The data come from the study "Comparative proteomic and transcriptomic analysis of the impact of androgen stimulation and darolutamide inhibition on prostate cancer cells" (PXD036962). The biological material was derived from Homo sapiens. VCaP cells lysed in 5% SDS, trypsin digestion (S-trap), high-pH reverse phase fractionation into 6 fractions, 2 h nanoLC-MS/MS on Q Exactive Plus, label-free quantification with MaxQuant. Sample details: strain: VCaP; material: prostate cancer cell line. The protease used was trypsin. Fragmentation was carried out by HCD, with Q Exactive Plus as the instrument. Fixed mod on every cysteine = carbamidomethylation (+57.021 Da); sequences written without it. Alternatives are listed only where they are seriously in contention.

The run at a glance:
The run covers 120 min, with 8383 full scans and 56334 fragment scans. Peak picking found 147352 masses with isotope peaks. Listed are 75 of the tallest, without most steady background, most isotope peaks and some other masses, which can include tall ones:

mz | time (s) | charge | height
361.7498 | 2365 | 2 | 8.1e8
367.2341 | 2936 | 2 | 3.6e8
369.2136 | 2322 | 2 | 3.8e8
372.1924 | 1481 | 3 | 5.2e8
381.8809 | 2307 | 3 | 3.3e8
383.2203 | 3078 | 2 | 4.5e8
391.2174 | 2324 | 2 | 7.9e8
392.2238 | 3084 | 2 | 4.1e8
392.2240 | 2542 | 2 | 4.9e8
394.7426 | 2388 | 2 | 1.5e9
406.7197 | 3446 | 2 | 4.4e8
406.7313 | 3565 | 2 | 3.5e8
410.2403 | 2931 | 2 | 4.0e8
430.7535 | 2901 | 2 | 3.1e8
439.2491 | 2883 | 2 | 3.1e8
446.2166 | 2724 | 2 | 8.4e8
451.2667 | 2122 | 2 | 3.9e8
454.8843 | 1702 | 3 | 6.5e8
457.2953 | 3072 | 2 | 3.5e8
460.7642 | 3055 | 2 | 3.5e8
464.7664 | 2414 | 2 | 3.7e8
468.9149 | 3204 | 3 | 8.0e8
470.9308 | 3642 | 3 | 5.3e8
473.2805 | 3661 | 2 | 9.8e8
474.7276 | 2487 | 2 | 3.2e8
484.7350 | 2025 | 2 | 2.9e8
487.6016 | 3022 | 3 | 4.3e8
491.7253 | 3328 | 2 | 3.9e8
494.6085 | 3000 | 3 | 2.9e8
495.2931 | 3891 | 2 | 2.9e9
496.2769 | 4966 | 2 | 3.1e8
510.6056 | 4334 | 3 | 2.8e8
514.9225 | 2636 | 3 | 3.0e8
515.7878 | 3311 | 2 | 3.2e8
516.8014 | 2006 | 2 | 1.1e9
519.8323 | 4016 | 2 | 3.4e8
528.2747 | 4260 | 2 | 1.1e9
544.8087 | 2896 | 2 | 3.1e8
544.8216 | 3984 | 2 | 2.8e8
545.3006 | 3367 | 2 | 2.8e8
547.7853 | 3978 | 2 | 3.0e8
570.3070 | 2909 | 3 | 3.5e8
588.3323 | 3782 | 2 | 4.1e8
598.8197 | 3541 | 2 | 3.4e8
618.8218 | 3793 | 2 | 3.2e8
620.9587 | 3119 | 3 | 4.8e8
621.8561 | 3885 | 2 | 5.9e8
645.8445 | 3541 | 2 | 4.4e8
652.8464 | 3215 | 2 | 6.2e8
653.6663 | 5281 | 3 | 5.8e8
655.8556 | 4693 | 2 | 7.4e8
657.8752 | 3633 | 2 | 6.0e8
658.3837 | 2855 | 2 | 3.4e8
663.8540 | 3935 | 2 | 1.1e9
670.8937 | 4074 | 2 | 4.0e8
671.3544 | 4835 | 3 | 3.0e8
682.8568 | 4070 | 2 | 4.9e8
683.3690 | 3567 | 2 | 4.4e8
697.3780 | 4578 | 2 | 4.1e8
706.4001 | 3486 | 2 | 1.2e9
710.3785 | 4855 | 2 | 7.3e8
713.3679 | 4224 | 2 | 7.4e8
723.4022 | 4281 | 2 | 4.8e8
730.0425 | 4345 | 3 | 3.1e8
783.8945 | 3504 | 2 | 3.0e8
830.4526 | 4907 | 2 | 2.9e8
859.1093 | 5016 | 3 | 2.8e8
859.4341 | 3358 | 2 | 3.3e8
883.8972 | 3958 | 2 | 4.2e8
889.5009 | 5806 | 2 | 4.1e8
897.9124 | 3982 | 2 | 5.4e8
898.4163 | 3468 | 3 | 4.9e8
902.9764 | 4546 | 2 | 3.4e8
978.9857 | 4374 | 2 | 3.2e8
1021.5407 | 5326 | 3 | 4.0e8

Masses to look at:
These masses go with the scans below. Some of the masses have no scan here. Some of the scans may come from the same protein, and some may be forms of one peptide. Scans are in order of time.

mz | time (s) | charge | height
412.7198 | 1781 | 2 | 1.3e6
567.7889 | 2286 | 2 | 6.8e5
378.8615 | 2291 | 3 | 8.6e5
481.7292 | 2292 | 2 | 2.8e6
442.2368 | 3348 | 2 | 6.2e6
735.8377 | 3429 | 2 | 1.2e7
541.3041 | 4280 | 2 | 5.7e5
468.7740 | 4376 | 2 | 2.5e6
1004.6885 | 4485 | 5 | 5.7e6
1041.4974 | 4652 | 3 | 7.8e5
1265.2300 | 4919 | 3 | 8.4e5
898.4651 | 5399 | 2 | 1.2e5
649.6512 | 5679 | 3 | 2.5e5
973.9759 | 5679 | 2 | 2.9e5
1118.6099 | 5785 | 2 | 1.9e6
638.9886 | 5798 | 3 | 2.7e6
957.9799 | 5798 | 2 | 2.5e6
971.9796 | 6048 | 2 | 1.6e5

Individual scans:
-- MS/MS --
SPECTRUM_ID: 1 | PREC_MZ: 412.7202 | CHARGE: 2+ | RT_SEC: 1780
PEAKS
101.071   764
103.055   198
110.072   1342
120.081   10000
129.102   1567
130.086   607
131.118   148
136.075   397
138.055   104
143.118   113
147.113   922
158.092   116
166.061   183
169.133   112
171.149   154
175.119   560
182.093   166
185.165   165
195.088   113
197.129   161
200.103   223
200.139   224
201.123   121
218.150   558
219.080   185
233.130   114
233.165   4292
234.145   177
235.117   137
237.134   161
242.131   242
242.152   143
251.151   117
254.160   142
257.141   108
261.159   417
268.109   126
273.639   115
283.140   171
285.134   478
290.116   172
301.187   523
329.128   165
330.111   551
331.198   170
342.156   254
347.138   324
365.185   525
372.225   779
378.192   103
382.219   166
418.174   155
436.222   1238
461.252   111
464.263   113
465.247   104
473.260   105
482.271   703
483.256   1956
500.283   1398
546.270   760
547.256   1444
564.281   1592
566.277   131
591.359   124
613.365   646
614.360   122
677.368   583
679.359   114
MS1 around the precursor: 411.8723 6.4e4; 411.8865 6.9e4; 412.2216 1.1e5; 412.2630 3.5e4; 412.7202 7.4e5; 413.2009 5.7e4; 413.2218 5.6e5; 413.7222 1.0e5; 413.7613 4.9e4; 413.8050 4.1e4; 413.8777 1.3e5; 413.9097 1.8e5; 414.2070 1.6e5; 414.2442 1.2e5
Candidate: FLQAM(+15.99)AK
Certainty: near certain, 99%
Fragment annotation:
* 120.081 = imm F
* 233.165 = a2+
* 564.281 = y5+
* 129.102 = y1-H2O+
* 547.256 = y5-NH3+
* 500.283 = y5-CH4SO+
* 436.222 = y4+
* 147.113 = y1+
* 372.225 = y4-CH4SO+
* 101.071 = imm Q
* 613.365 = y6-CH4SO+
* 130.086 = y1-NH3+
* 677.368 = y6+
* 218.150 = y2+
* 365.185 = y3+
* 301.187 = y3-CH4SO+
* 261.159 = b2+
* 347.138 = internal QAM(+15.99)
* 200.139 = y2-H2O+
* 200.103 = internal QA
* 219.080 = internal AM(+15.99)
* 290.116 = internal AM(+15.99)A
* 418.174 = internal QAM(+15.99)A
* 242.152 = internal LQ
* 201.123 = y2-NH3+

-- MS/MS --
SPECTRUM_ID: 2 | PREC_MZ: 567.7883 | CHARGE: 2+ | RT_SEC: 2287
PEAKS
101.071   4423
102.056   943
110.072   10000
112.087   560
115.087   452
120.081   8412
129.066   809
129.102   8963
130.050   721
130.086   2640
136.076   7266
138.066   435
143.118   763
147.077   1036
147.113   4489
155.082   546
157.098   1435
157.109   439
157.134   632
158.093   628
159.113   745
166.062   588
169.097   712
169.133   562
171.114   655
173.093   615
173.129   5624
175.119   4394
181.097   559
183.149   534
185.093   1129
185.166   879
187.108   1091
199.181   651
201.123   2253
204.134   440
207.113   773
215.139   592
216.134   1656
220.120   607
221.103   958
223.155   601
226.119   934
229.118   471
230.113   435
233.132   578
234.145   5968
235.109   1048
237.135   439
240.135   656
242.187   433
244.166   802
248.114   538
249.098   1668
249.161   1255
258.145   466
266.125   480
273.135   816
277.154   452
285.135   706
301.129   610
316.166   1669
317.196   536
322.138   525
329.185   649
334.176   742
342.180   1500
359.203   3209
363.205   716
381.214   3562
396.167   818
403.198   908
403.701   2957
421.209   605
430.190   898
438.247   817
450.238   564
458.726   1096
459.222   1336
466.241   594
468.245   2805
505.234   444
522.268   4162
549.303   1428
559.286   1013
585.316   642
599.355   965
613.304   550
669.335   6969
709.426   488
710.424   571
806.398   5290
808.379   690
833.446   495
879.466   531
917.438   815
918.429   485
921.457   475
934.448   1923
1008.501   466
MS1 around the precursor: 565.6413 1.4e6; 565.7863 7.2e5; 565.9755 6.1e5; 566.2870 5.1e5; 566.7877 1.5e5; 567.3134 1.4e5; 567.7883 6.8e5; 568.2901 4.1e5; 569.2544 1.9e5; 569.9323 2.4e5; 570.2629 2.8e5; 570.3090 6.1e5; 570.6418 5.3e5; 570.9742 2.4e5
Candidate: SLQHFYPSR
Certainty: near certain, 99%
Fragment annotation:
* 110.072 = imm H
* 120.081 = imm F
* 136.076 = imm Y
* 669.335 = y5+
* 173.129 = a2+
* 806.398 = y6+
* 101.071 = imm Q
* 175.119 = y1+
* 522.268 = y4+
* 359.203 = y3+
* 403.701 = y6++
* 201.123 = b2+
* 934.448 = y7+
* 342.180 = y3-NH3+
* 157.098 = internal PS-CO
* 459.222 = y7-NH3++
* 185.093 = internal PS
* 458.726 = y7-H2O++
* 438.247 = a4+
* 285.135 = internal HF
* 329.185 = b3+
* 585.316 = a5+
* 158.093 = y1-NH3+
* 466.241 = b4+
* 112.087 = imm R-NH3
* 613.304 = b5+
* 266.125 = internal QH
* 157.109 = y1-H2O+

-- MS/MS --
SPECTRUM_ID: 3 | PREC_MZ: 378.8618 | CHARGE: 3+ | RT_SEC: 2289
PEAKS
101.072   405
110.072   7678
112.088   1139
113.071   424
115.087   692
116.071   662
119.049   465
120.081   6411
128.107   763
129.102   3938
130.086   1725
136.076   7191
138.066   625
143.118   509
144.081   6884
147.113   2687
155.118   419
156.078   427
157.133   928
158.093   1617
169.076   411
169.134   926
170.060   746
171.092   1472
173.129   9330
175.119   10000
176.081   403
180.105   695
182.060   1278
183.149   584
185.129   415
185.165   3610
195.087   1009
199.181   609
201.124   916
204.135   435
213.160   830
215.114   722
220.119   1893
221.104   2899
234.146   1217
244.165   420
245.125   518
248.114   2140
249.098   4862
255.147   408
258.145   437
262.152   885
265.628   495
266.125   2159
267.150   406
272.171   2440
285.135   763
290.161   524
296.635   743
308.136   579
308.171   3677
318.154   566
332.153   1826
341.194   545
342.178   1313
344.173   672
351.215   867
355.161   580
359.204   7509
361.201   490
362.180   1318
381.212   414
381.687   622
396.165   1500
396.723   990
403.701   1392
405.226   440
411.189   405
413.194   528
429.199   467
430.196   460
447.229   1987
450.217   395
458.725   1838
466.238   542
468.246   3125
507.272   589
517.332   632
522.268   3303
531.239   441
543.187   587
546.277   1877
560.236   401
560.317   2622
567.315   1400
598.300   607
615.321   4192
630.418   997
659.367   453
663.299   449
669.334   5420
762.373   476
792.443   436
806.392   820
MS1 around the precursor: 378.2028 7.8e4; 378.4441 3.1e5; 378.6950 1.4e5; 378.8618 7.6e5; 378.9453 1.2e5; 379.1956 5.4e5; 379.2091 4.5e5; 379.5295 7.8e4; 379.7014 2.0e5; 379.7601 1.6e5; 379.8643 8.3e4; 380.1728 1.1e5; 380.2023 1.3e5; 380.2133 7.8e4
The same neutral mass as scan 2, at another charge and at about the same time. Recurring here: scan 2's b2+, b4+, y1+, y3+, y4+, y5+, y6+ and y6++.
Candidate: SLQHFYPSR
Certainty: near certain, 99%
Fragment annotation:
* 175.119 = y1+
* 173.129 = a2+
* 110.072 = imm H
* 359.204 = y3+
* 136.076 = imm Y
* 120.081 = imm F
* 669.334 = y5+
* 522.268 = y4+
* 266.125 = internal QH
* 458.725 = y7-H2O++
* 158.093 = y1-NH3+
* 403.701 = y6++
* 342.178 = y3-NH3+
* 112.088 = imm R-NH3
* 201.124 = b2+
* 262.152 = y2+
* 806.392 = y6+
* 285.135 = internal HF
* 180.105 = y3++
* 341.194 = y3-H2O+
* 466.238 = b4+
* 413.194 = internal QHF
* 245.125 = y2-NH3+
* 101.072 = imm Q

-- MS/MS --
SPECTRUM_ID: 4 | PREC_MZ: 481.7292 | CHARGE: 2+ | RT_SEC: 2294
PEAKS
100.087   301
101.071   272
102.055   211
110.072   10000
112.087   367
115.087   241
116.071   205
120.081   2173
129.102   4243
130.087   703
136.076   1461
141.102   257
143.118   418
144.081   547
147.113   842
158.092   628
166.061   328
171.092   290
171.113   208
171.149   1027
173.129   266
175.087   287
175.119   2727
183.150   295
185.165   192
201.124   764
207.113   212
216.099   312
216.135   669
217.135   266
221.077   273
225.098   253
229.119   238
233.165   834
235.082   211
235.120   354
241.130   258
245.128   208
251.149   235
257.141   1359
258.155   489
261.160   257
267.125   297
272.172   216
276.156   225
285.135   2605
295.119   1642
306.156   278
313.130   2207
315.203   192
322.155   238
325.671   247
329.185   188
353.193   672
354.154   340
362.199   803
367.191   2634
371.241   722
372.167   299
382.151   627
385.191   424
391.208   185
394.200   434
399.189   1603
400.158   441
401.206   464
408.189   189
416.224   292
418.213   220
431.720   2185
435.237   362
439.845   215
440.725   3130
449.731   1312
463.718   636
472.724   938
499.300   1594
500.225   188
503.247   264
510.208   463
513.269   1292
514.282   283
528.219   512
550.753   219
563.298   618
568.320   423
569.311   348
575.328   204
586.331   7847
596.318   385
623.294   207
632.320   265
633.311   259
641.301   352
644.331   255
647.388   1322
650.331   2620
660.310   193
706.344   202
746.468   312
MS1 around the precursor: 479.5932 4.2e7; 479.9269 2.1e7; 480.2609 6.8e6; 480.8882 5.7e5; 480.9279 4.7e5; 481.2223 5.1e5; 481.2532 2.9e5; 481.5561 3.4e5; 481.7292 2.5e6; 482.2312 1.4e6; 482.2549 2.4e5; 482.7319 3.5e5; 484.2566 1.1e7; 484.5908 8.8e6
Candidate: (+27.99)-FHSQLM(+15.99)R
Certainty: very likely, 85%
Fragment annotation:
* 110.072 = imm H
* 586.331 = y5-CH4SO+
* 175.119 = y1+
* 650.331 = y5+
* 285.135 = a2+
* 313.130 = b2+
* 120.081 = imm F
* 295.119 = b2-H2O+
* 499.300 = y4-CH4SO+
* 449.731 = precursor-CH4SO++
* 472.724 = precursor-H2O++
* 362.199 = y6-CH4SO++
* 371.241 = y3-CH4SO+
* 158.092 = y1-NH3+
* 382.151 = b3-H2O+
* 563.298 = y4+
* 528.219 = b4+
* 258.155 = y2-CH4SO+
* 510.208 = b4-H2O+
* 400.158 = b3+
* 394.200 = y6++
* 385.191 = y6-H2O++
* 112.087 = imm R-NH3
* 435.237 = y3+
* 641.301 = b5+
* 372.167 = a3+
* 101.071 = imm Q
* 632.320 = y5-H2O+
* 633.311 = y5-NH3+
* 325.671 = y5++
* 322.155 = y2+
* 418.213 = y3-NH3+
* 623.294 = b5-H2O+
* 500.225 = a4+

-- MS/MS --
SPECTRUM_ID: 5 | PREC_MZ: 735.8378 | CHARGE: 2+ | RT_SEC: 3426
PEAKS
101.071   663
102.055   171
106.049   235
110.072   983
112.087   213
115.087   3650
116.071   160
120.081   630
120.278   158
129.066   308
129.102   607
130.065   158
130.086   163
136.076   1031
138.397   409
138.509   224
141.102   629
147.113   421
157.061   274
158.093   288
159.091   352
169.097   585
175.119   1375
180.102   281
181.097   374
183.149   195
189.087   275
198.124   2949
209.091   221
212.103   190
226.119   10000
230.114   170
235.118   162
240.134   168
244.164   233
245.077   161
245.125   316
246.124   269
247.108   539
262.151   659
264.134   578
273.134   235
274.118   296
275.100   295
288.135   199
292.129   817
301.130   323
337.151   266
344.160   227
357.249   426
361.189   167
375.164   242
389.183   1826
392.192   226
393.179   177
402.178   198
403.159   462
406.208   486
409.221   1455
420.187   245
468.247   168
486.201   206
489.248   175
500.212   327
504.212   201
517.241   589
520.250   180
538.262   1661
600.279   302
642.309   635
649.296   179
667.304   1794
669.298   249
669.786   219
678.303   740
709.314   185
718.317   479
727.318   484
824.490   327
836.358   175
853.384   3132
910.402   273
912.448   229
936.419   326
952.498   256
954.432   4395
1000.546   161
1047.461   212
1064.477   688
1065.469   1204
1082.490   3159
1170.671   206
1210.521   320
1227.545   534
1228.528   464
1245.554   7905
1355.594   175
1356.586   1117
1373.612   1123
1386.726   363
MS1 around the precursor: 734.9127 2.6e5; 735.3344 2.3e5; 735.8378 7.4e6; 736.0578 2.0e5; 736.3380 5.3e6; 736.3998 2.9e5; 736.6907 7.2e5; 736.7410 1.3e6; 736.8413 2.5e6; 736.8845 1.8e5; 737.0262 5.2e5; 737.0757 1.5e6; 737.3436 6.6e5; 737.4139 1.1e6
Candidate: PQYQTWEEFSR
Certainty: near certain, 99%
Fragment annotation:
* 226.119 = b2+
* 1245.554 = y9+
* 954.432 = y7+
* 1082.490 = y8+
* 853.384 = y6+
* 198.124 = a2+
* 389.183 = b3+
* 667.304 = y5+
* 538.262 = y4+
* 409.221 = y3+
* 175.119 = y1+
* 1065.469 = y8-NH3+
* 1373.612 = y10+
* 1356.586 = y10-NH3+
* 136.076 = imm Y
* 292.129 = internal QY
* 678.303 = y10-H2O++
* 1064.477 = y8-H2O+
* 101.071 = imm Q
* 262.151 = y2+
* 120.081 = imm F
* 517.241 = b4+
* 264.134 = internal QY-CO
* 1227.545 = y9-H2O+
* 727.318 = precursor-NH3++
* 1228.528 = y9-NH3+
* 159.091 = imm W
* 500.212 = b4-NH3+
* 936.419 = y7-H2O+
* 245.125 = y2-NH3+
* 600.279 = b5-H2O+
* 158.093 = y1-NH3+
* 420.187 = internal QYQ
* 375.164 = internal YQT-H2O
* 392.192 = y3-NH3+
* 209.091 = b2-NH3+
* 112.087 = imm R-NH3
* 288.135 = internal TW
* 212.103 = internal QT-H2O
* 520.250 = y4-H2O+
* 649.296 = y5-H2O+
* 393.179 = internal YQT
* 489.248 = a4+
* 836.358 = y6-NH3+
* 1355.594 = y10-H2O+
* 102.055 = imm E
* 230.114 = internal QT
* 361.189 = a3+

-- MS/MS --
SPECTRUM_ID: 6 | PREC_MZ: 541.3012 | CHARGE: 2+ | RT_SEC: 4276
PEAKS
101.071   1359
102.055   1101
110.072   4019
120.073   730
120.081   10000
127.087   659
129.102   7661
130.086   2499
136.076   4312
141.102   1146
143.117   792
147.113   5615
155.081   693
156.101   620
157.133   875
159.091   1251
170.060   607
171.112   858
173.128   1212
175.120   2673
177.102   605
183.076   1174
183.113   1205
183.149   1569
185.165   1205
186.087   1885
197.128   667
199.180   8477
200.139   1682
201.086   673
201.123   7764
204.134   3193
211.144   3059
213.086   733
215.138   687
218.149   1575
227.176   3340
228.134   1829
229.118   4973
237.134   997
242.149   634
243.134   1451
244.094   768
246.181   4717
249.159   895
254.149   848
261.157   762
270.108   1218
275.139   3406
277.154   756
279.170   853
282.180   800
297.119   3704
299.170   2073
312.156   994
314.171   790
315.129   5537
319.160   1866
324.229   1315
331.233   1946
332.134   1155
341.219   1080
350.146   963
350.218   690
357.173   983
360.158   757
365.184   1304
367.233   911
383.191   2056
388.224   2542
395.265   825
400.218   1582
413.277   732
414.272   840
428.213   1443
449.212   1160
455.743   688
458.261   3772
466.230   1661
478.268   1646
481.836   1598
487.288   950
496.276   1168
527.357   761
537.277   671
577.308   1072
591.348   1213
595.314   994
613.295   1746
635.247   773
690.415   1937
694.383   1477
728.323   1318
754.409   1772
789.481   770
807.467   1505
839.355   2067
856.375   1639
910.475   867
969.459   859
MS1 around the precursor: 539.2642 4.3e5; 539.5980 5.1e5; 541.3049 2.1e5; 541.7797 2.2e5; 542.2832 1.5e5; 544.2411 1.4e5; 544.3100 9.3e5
Candidate: DLVYILM(+15.99)AK
Certainty: near certain, 99%
Fragment annotation:
* 201.123 = a2+
* 129.102 = y1-H2O+
* 147.113 = y1+
* 229.118 = b2+
* 136.076 = imm Y
* 130.086 = y1-NH3+
* 690.415 = y6-CH4SO+
* 754.409 = y6+
* 200.139 = y2-H2O+
* 478.268 = y4+
* 218.149 = y2+
* 365.184 = y3+
* 591.348 = y5+
* 414.272 = y4-CH4SO+
* 789.481 = y7-CH4SO+
* 527.357 = y5-CH4SO+

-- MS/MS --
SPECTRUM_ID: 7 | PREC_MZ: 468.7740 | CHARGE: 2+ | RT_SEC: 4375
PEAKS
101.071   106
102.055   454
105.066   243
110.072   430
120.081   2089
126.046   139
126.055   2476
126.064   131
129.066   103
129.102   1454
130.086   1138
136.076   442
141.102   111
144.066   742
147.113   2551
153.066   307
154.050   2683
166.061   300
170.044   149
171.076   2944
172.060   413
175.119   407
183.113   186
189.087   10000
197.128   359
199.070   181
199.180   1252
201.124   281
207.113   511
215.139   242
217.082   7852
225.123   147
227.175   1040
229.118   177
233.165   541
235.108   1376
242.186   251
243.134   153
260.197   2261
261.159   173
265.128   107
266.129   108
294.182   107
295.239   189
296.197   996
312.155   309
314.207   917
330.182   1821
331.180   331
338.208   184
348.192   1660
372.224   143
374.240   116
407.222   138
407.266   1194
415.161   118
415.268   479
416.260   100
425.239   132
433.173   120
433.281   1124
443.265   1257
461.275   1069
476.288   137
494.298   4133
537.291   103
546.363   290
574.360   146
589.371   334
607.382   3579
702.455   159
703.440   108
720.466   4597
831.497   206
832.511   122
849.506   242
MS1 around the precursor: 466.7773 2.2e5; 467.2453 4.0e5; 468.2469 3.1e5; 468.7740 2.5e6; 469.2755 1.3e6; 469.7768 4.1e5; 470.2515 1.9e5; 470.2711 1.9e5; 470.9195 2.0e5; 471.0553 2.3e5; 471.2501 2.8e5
Candidate: SELLSFIK
Certainty: near certain, 99%
Fragment annotation:
* 189.087 = a2+
* 217.082 = b2+
* 720.466 = y6+
* 494.298 = y4+
* 607.382 = y5+
* 147.113 = y1+
* 260.197 = y2+
* 120.081 = imm F
* 330.182 = internal LSF-H2O
* 348.192 = internal LSF
* 129.102 = y1-H2O+
* 235.108 = internal SF
* 199.180 = internal LL-CO
* 407.266 = y3+
* 130.086 = y1-NH3+
* 461.275 = internal LLSF
* 227.175 = internal LL
* 296.197 = internal LLS-H2O
* 314.207 = internal LLS
* 233.165 = internal FI-CO
* 207.113 = internal SF-CO
* 102.055 = imm E
* 589.371 = y5-H2O+
* 312.155 = b3-H2O+
* 201.124 = internal LS
* 242.186 = y2-H2O+
* 215.139 = internal EL-CO
* 849.506 = y7+
* 831.497 = y7-H2O+
* 183.113 = internal LS-H2O
* 199.070 = b2-H2O+
* 261.159 = internal FI
* 702.455 = y6-H2O+
* 243.134 = internal EL
* 225.123 = internal EL-H2O
* 476.288 = y4-H2O+
* 425.239 = b4-H2O+
* 703.440 = y6-NH3+

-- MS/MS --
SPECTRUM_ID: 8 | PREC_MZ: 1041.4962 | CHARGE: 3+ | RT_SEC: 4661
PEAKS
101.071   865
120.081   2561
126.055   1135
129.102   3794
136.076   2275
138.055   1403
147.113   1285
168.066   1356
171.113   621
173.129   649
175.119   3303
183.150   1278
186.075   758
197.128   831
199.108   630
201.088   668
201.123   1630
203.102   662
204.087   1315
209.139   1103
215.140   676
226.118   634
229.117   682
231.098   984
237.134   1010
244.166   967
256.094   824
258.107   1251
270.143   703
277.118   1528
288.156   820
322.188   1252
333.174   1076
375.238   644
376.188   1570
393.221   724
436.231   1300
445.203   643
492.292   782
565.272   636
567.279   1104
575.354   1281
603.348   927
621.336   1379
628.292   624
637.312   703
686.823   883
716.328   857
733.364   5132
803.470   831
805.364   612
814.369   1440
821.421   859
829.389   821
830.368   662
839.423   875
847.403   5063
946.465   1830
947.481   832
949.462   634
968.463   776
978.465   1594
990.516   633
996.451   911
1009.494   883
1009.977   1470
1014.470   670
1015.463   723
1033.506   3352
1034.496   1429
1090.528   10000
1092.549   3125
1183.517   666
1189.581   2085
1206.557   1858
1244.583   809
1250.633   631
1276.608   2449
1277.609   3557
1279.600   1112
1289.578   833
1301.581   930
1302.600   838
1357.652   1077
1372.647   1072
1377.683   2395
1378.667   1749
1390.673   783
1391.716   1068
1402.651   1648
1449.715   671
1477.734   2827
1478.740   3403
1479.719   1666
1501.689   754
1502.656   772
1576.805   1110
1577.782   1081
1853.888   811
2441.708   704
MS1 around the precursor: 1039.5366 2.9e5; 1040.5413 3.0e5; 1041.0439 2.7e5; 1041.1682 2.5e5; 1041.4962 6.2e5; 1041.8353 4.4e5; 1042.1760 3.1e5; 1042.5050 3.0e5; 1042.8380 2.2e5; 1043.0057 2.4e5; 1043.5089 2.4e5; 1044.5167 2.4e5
Candidate: TEQGGAHFSVSSLAEGSVTSVGSVNPAENFR via the M+1 peak
Certainty: likely, 75%
Fragment annotation:
* 1090.528 = y10+
* 733.364 = y6+
* 847.403 = y7+
* 1033.506 = y9+
* 175.119 = y1+
* 120.081 = imm F
* 1377.683 = y13+
* 1189.581 = y11+
* 946.465 = y8+
* 814.369 = b17-H2O++
* 436.231 = y3+
* 322.188 = y2+
* 258.107 = internal AEG
* 1372.647 = b14+
* 231.098 = b2+
* 996.451 = b10-H2O+
* 686.823 = b14++
* 101.071 = imm Q
* 716.328 = y6-NH3+
* 829.389 = y7-H2O+
* 288.156 = internal SSL
* 1501.689 = b15+
* 270.143 = internal SSL-H2O
* 1014.470 = b10+
* 203.102 = a2+
* 830.368 = y7-NH3+
* 565.272 = y4+

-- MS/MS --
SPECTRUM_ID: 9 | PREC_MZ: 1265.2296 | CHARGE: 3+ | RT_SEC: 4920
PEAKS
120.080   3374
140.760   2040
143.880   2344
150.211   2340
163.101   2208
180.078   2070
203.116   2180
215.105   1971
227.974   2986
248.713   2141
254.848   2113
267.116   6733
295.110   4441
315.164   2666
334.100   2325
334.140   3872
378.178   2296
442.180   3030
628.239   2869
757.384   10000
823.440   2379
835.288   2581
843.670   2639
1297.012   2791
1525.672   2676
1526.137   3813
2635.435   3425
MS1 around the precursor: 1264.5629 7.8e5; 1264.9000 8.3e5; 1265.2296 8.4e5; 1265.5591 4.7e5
Candidate: M(+15.99)FFDALYDEDVVKEDAFYSWESSKDPAEQQGK via the M+3 peak
Certainty: toss-up, 60%
Fragment annotation:
* 757.384 = y7+
* 267.116 = a2+
* 295.110 = b2+
* 334.140 = internal FDA
* 120.080 = imm F
* 442.180 = b3+
* 628.239 = b5+
* 1525.672 = y26++
* 315.164 = y3-NH3+
* 378.178 = b3-CH4SO+

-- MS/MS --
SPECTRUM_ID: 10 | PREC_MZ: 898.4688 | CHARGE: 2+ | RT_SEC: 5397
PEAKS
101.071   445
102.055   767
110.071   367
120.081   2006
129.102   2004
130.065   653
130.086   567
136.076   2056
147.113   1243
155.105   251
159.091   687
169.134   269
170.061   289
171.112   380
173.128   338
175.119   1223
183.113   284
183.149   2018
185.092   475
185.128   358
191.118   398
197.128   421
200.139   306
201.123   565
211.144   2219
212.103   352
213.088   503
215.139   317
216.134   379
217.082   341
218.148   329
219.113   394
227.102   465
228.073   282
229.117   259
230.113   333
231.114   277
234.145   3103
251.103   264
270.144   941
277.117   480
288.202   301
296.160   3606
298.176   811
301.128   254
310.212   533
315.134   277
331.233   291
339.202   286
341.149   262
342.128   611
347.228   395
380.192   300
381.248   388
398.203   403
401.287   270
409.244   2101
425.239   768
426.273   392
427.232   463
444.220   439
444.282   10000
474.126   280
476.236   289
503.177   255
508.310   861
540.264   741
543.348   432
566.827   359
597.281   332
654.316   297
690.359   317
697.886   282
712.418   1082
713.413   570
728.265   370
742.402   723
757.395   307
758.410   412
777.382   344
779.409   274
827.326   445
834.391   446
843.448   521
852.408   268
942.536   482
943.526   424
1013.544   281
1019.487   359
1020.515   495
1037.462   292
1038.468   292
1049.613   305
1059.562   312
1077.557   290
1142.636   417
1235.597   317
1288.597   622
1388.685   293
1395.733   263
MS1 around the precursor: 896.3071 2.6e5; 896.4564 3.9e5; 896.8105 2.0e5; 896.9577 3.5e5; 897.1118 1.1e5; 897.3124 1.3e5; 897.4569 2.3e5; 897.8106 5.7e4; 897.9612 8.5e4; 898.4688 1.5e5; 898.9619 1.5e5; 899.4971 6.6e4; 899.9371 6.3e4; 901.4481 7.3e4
Candidate: (+27.99)-GLPLVDDGGWNTVPISK
Certainty: very likely, 90%
Fragment annotation:
* 444.282 = y4+
* 296.160 = b3+
* 234.145 = y2+
* 409.244 = b4+
* 129.102 = y1-H2O+
* 147.113 = y1+
* 508.310 = b5+
* 298.176 = internal TVP
* 425.239 = internal PLVD
* 540.264 = internal PLVDD
* 159.091 = imm W
* 130.086 = y1-NH3+
* 310.212 = internal PLV
* 834.391 = b9-H2O+
* 543.348 = y5+
* 347.228 = y3+
* 426.273 = y4-H2O+
* 381.248 = a4+
* 171.112 = a2+
* 216.134 = y2-H2O+
* 777.382 = b8-H2O+
* 852.408 = b9+
* 301.128 = internal GGW

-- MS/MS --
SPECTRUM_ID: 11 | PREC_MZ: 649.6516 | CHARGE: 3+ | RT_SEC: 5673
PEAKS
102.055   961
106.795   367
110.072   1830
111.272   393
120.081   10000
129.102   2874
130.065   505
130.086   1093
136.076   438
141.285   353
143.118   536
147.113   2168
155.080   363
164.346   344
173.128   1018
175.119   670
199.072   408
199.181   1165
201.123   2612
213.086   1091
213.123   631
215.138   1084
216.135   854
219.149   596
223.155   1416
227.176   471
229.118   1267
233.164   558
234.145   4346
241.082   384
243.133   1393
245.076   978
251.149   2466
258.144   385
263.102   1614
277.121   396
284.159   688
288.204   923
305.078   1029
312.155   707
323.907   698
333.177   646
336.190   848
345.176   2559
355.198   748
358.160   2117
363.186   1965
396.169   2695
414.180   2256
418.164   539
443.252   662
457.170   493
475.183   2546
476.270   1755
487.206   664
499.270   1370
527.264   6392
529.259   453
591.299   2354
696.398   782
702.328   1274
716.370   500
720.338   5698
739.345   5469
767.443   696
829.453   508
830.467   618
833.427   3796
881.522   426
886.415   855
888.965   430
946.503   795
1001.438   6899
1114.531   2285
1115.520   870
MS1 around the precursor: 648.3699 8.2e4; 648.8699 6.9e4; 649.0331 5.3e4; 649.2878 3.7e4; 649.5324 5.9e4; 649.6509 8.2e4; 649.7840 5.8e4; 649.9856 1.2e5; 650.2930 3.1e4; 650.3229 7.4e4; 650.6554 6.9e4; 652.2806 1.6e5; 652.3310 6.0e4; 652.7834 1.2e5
Candidate: HLM(+31.99)LPDFDLLEDIESK
Certainty: very likely, 90%
Fragment annotation:
* 120.081 = imm F
* 1001.438 = b8+
* 527.264 = b4+
* 720.338 = y6+
* 739.345 = b6+
* 234.145 = y2+
* 833.427 = y7+
* 129.102 = y1-H2O+
* 396.169 = b3-H2O+
* 201.123 = internal DL-CO
* 345.176 = y3-H2O+
* 475.183 = internal PDFD
* 251.149 = b2+
* 591.299 = y5+
* 1114.531 = b9+
* 414.180 = b3+
* 147.113 = y1+
* 358.160 = internal LED
* 363.186 = y3+
* 110.072 = imm H
* 476.270 = y4+
* 263.102 = internal DF
* 223.155 = a2+
* 243.133 = internal LE
* 499.270 = a4+
* 702.328 = y6-H2O+
* 229.118 = internal DL
* 199.181 = internal LL-CO
* 130.086 = y1-NH3+
* 213.086 = internal PD
* 215.138 = internal LE-CO
* 245.076 = internal ED
* 102.055 = imm E
* 886.415 = b7+
* 216.135 = y2-H2O+
* 946.503 = y8+
* 487.206 = internal EDIE
* 227.176 = internal LL
* 277.121 = internal LM(+31.99)

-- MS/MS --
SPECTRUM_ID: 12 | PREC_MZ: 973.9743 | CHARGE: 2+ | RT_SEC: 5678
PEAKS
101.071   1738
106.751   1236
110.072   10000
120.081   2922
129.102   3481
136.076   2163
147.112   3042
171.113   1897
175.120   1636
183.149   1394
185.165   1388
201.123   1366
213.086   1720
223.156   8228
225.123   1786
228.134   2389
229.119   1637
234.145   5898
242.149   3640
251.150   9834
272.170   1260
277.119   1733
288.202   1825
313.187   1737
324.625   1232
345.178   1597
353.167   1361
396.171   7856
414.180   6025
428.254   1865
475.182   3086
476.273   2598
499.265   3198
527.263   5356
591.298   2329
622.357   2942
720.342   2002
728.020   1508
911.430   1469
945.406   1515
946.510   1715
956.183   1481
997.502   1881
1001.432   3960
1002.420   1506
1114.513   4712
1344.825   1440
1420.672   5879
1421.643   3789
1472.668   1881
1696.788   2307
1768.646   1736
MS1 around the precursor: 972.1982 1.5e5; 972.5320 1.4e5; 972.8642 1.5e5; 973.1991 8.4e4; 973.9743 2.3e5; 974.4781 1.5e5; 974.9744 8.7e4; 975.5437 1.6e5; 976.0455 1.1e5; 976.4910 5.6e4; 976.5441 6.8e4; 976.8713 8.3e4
The same neutral mass as scan 11, at another charge and at about the same time. Recurring here: scan 11's b8+, b9+, y1+, y2+, y4+, y5+, y6+ and y8+.
Candidate: HLM(+31.99)LPDFDLLEDIESK
Certainty: very likely, 90%
Fragment annotation:
* 110.072 = imm H
* 251.150 = b2+
* 223.156 = a2+
* 396.171 = b3-H2O+
* 414.180 = b3+
* 234.145 = y2+
* 1420.672 = y12+
* 527.263 = b4+
* 1114.513 = b9+
* 1001.432 = b8+
* 129.102 = y1-H2O+
* 475.182 = internal PDFD
* 147.112 = y1+
* 120.081 = imm F
* 476.273 = y4+
* 591.298 = y5+
* 1696.788 = y14+
* 720.342 = y6+
* 277.119 = internal LM(+31.99)
* 213.086 = internal PD
* 946.510 = y8+
* 229.119 = internal DL
* 345.178 = y3-H2O+
* 201.123 = internal DL-CO

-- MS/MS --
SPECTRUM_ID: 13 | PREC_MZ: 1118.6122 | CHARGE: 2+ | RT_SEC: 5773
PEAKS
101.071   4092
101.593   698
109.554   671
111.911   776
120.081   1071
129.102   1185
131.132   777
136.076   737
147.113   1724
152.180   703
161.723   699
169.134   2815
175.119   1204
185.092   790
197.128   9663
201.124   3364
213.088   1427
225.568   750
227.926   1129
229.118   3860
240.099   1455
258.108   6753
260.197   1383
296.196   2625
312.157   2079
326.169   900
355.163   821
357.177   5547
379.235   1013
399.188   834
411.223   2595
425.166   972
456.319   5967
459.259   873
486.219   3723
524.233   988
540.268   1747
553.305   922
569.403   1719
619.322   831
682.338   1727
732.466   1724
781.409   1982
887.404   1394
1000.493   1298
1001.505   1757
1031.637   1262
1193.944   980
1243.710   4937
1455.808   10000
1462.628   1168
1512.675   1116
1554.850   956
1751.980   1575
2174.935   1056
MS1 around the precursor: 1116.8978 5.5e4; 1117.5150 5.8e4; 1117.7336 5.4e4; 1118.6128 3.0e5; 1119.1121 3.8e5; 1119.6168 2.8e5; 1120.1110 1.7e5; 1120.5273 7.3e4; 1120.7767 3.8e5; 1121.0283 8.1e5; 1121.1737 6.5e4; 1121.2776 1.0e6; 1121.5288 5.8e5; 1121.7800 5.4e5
Candidate: DLQEPVVPDPDVSIYLPVLK
Certainty: near certain, 99%
Fragment annotation:
* 1455.808 = y13+
* 197.128 = internal PV
* 258.108 = internal QE
* 456.319 = y4+
* 357.177 = b3+
* 101.071 = imm Q
* 229.118 = b2+
* 486.219 = b4+
* 201.124 = a2+
* 169.134 = internal PV-CO
* 296.196 = internal PVV
* 411.223 = internal VVPD
* 312.157 = internal VPD
* 781.409 = b7+
* 682.338 = b6+
* 147.113 = y1+
* 732.466 = y6+
* 569.403 = y5+
* 240.099 = internal QE-H2O
* 213.088 = internal PD
* 260.197 = y2+
* 1031.637 = y9+
* 129.102 = y1-H2O+
* 524.233 = internal PDPDV
* 425.166 = internal PDPD
* 326.169 = internal EPV
* 399.188 = internal PDVS
* 355.163 = internal QEP
* 185.092 = internal PD-CO
* 136.076 = imm Y

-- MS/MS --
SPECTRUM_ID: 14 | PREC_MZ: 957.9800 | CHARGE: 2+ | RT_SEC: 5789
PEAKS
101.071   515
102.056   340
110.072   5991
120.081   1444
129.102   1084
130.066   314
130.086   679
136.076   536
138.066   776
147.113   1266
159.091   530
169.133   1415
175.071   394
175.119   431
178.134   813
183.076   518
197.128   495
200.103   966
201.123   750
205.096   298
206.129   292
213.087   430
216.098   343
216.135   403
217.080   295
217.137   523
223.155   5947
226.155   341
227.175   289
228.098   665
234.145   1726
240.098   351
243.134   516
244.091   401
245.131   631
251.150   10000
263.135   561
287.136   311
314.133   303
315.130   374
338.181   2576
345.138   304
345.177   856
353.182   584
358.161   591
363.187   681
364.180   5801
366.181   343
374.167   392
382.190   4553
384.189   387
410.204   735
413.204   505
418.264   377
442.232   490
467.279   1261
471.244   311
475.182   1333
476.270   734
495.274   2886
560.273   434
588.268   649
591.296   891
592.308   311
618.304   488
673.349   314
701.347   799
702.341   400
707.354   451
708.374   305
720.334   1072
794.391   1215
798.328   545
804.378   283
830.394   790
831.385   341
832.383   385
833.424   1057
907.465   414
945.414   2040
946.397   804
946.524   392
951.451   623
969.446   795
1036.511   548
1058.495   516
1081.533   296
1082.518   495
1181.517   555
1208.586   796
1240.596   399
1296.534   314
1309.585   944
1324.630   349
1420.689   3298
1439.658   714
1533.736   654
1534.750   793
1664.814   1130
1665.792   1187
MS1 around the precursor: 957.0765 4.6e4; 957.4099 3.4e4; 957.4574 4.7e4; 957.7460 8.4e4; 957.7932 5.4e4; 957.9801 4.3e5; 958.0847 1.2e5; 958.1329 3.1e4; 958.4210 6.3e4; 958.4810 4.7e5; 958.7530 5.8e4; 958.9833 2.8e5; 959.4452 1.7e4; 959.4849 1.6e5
Compared with scan 11, the neutral mass is about 31.99 Da lighter. Recurring here: that scan's b2+, y1+, y2+, y3+, y4+, y5+, y6+ and y7+. Shifted by that mass: scan 11's b3+ to 382.190, b4+ to 495.274, b6+ to 707.354, b8+ to 969.446.
Candidate: HLMLPDFDLLEDIESK
Certainty: near certain, 99%
Fragment annotation:
* 251.150 = b2+
* 110.072 = imm H
* 223.155 = a2+
* 364.180 = b3-H2O+
* 382.190 = b3+
* 1420.689 = y12+
* 495.274 = b4+
* 234.145 = y2+
* 120.081 = imm F
* 475.182 = internal PDFD
* 147.113 = y1+
* 467.279 = a4+
* 1664.814 = y14+
* 129.102 = y1-H2O+
* 720.334 = y6+
* 833.424 = y7+
* 591.296 = y5+
* 345.177 = y3-H2O+
* 701.347 = internal PDFDLL
* 1208.586 = y10+
* 969.446 = b8+
* 1534.750 = b13-H2O+
* 476.270 = y4+
* 363.187 = y3+
* 130.086 = y1-NH3+
* 588.268 = internal PDFDL
* 245.131 = internal LM
* 951.451 = b8-H2O+
* 358.161 = internal LED
* 217.137 = internal LM-CO
* 243.134 = internal LE
* 1082.518 = b9+
* 707.354 = b6+
* 213.087 = internal PD
* 216.135 = y2-H2O+
* 702.341 = y6-H2O+
* 102.056 = imm E
* 471.244 = internal DLLE
* 217.080 = internal ES
* 227.175 = internal LL

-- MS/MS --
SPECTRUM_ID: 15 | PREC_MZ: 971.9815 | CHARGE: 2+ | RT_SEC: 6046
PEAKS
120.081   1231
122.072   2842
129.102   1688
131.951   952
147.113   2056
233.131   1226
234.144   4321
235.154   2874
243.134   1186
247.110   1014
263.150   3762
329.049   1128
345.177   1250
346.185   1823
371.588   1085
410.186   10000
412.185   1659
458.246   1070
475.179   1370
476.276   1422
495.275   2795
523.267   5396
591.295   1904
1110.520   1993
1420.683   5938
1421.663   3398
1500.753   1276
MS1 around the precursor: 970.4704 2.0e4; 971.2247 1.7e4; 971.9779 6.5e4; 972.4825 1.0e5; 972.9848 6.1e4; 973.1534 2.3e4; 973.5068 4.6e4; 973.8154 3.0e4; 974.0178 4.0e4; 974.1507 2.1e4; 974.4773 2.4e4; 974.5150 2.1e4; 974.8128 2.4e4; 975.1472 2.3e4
Candidate: (+27.99)-HLMLPDFDLLEDIESK
Certainty: toss-up, 40%
Fragment annotation:
* 410.186 = b3+
* 1420.683 = y12+
* 523.267 = b4+
* 234.144 = y2+
* 495.275 = a4+
* 147.113 = y1+
* 1110.520 = b9+
* 591.295 = y5+
* 129.102 = y1-H2O+
* 476.276 = y4+
* 475.179 = internal PDFD
* 345.177 = y3-H2O+
* 120.081 = imm F
* 243.134 = internal LE

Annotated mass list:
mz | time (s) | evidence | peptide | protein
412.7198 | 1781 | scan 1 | FLQAM(+15.99)AK | INTS8
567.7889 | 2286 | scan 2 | SLQHFYPSR | a variant or close relative of EIF4G1
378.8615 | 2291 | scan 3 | SLQHFYPSR | a variant or close relative of EIF4G1
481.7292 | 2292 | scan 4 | (+27.99)-FHSQLM(+15.99)R | SRP9
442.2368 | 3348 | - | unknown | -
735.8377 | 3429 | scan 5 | PQYQTWEEFSR | SRP9
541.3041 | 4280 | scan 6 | DLVYILM(+15.99)AK | INTS8
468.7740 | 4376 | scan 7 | SELLSFIK | INTS8
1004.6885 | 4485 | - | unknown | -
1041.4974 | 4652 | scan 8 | TEQGGAHFSVSSLAEGSVTSVGSVNPAENFR via the M+1 peak (uncertain) | XRCC5, if the peptide is right
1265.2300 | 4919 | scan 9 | M(+15.99)FFDALYDEDVVKEDAFYSWESSKDPAEQQGK via the M+3 peak (uncertain) | EIF4G1, if the peptide is right
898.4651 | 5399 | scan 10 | (+27.99)-GLPLVDDGGWNTVPISK | EIF4G1
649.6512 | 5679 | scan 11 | HLM(+31.99)LPDFDLLEDIESK | XRCC5
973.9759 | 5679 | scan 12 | HLM(+31.99)LPDFDLLEDIESK | XRCC5
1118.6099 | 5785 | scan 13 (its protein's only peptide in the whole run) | DLQEPVVPDPDVSIYLPVLK | HUS1 (rests on one peptide)
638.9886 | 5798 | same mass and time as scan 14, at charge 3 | HLMLPDFDLLEDIESK | XRCC5
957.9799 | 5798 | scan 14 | HLMLPDFDLLEDIESK | XRCC5
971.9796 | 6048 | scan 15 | (+27.99)-HLMLPDFDLLEDIESK (only a guess) | XRCC5, if the peptide is right

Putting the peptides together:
- Scans 1, 6 and 7: 3 peptides of Integrator complex subunit 8 (INTS8, Q75QN2). These scans cover residues 568-576, 755-762 and 986-992 of its 995 residues.
- Scans 2, 3 and 10: 2 peptides of Eukaryotic translation initiation factor 4 gamma 1 (EIF4G1, Q04637) or of its close relatives. Scan 9 may belong here too.
- Scans 4 and 5: 2 peptides of Signal recognition particle 9 kDa protein (SRP9, P49458). These scans cover residues 2-12 and 65-71 of its 86 residues.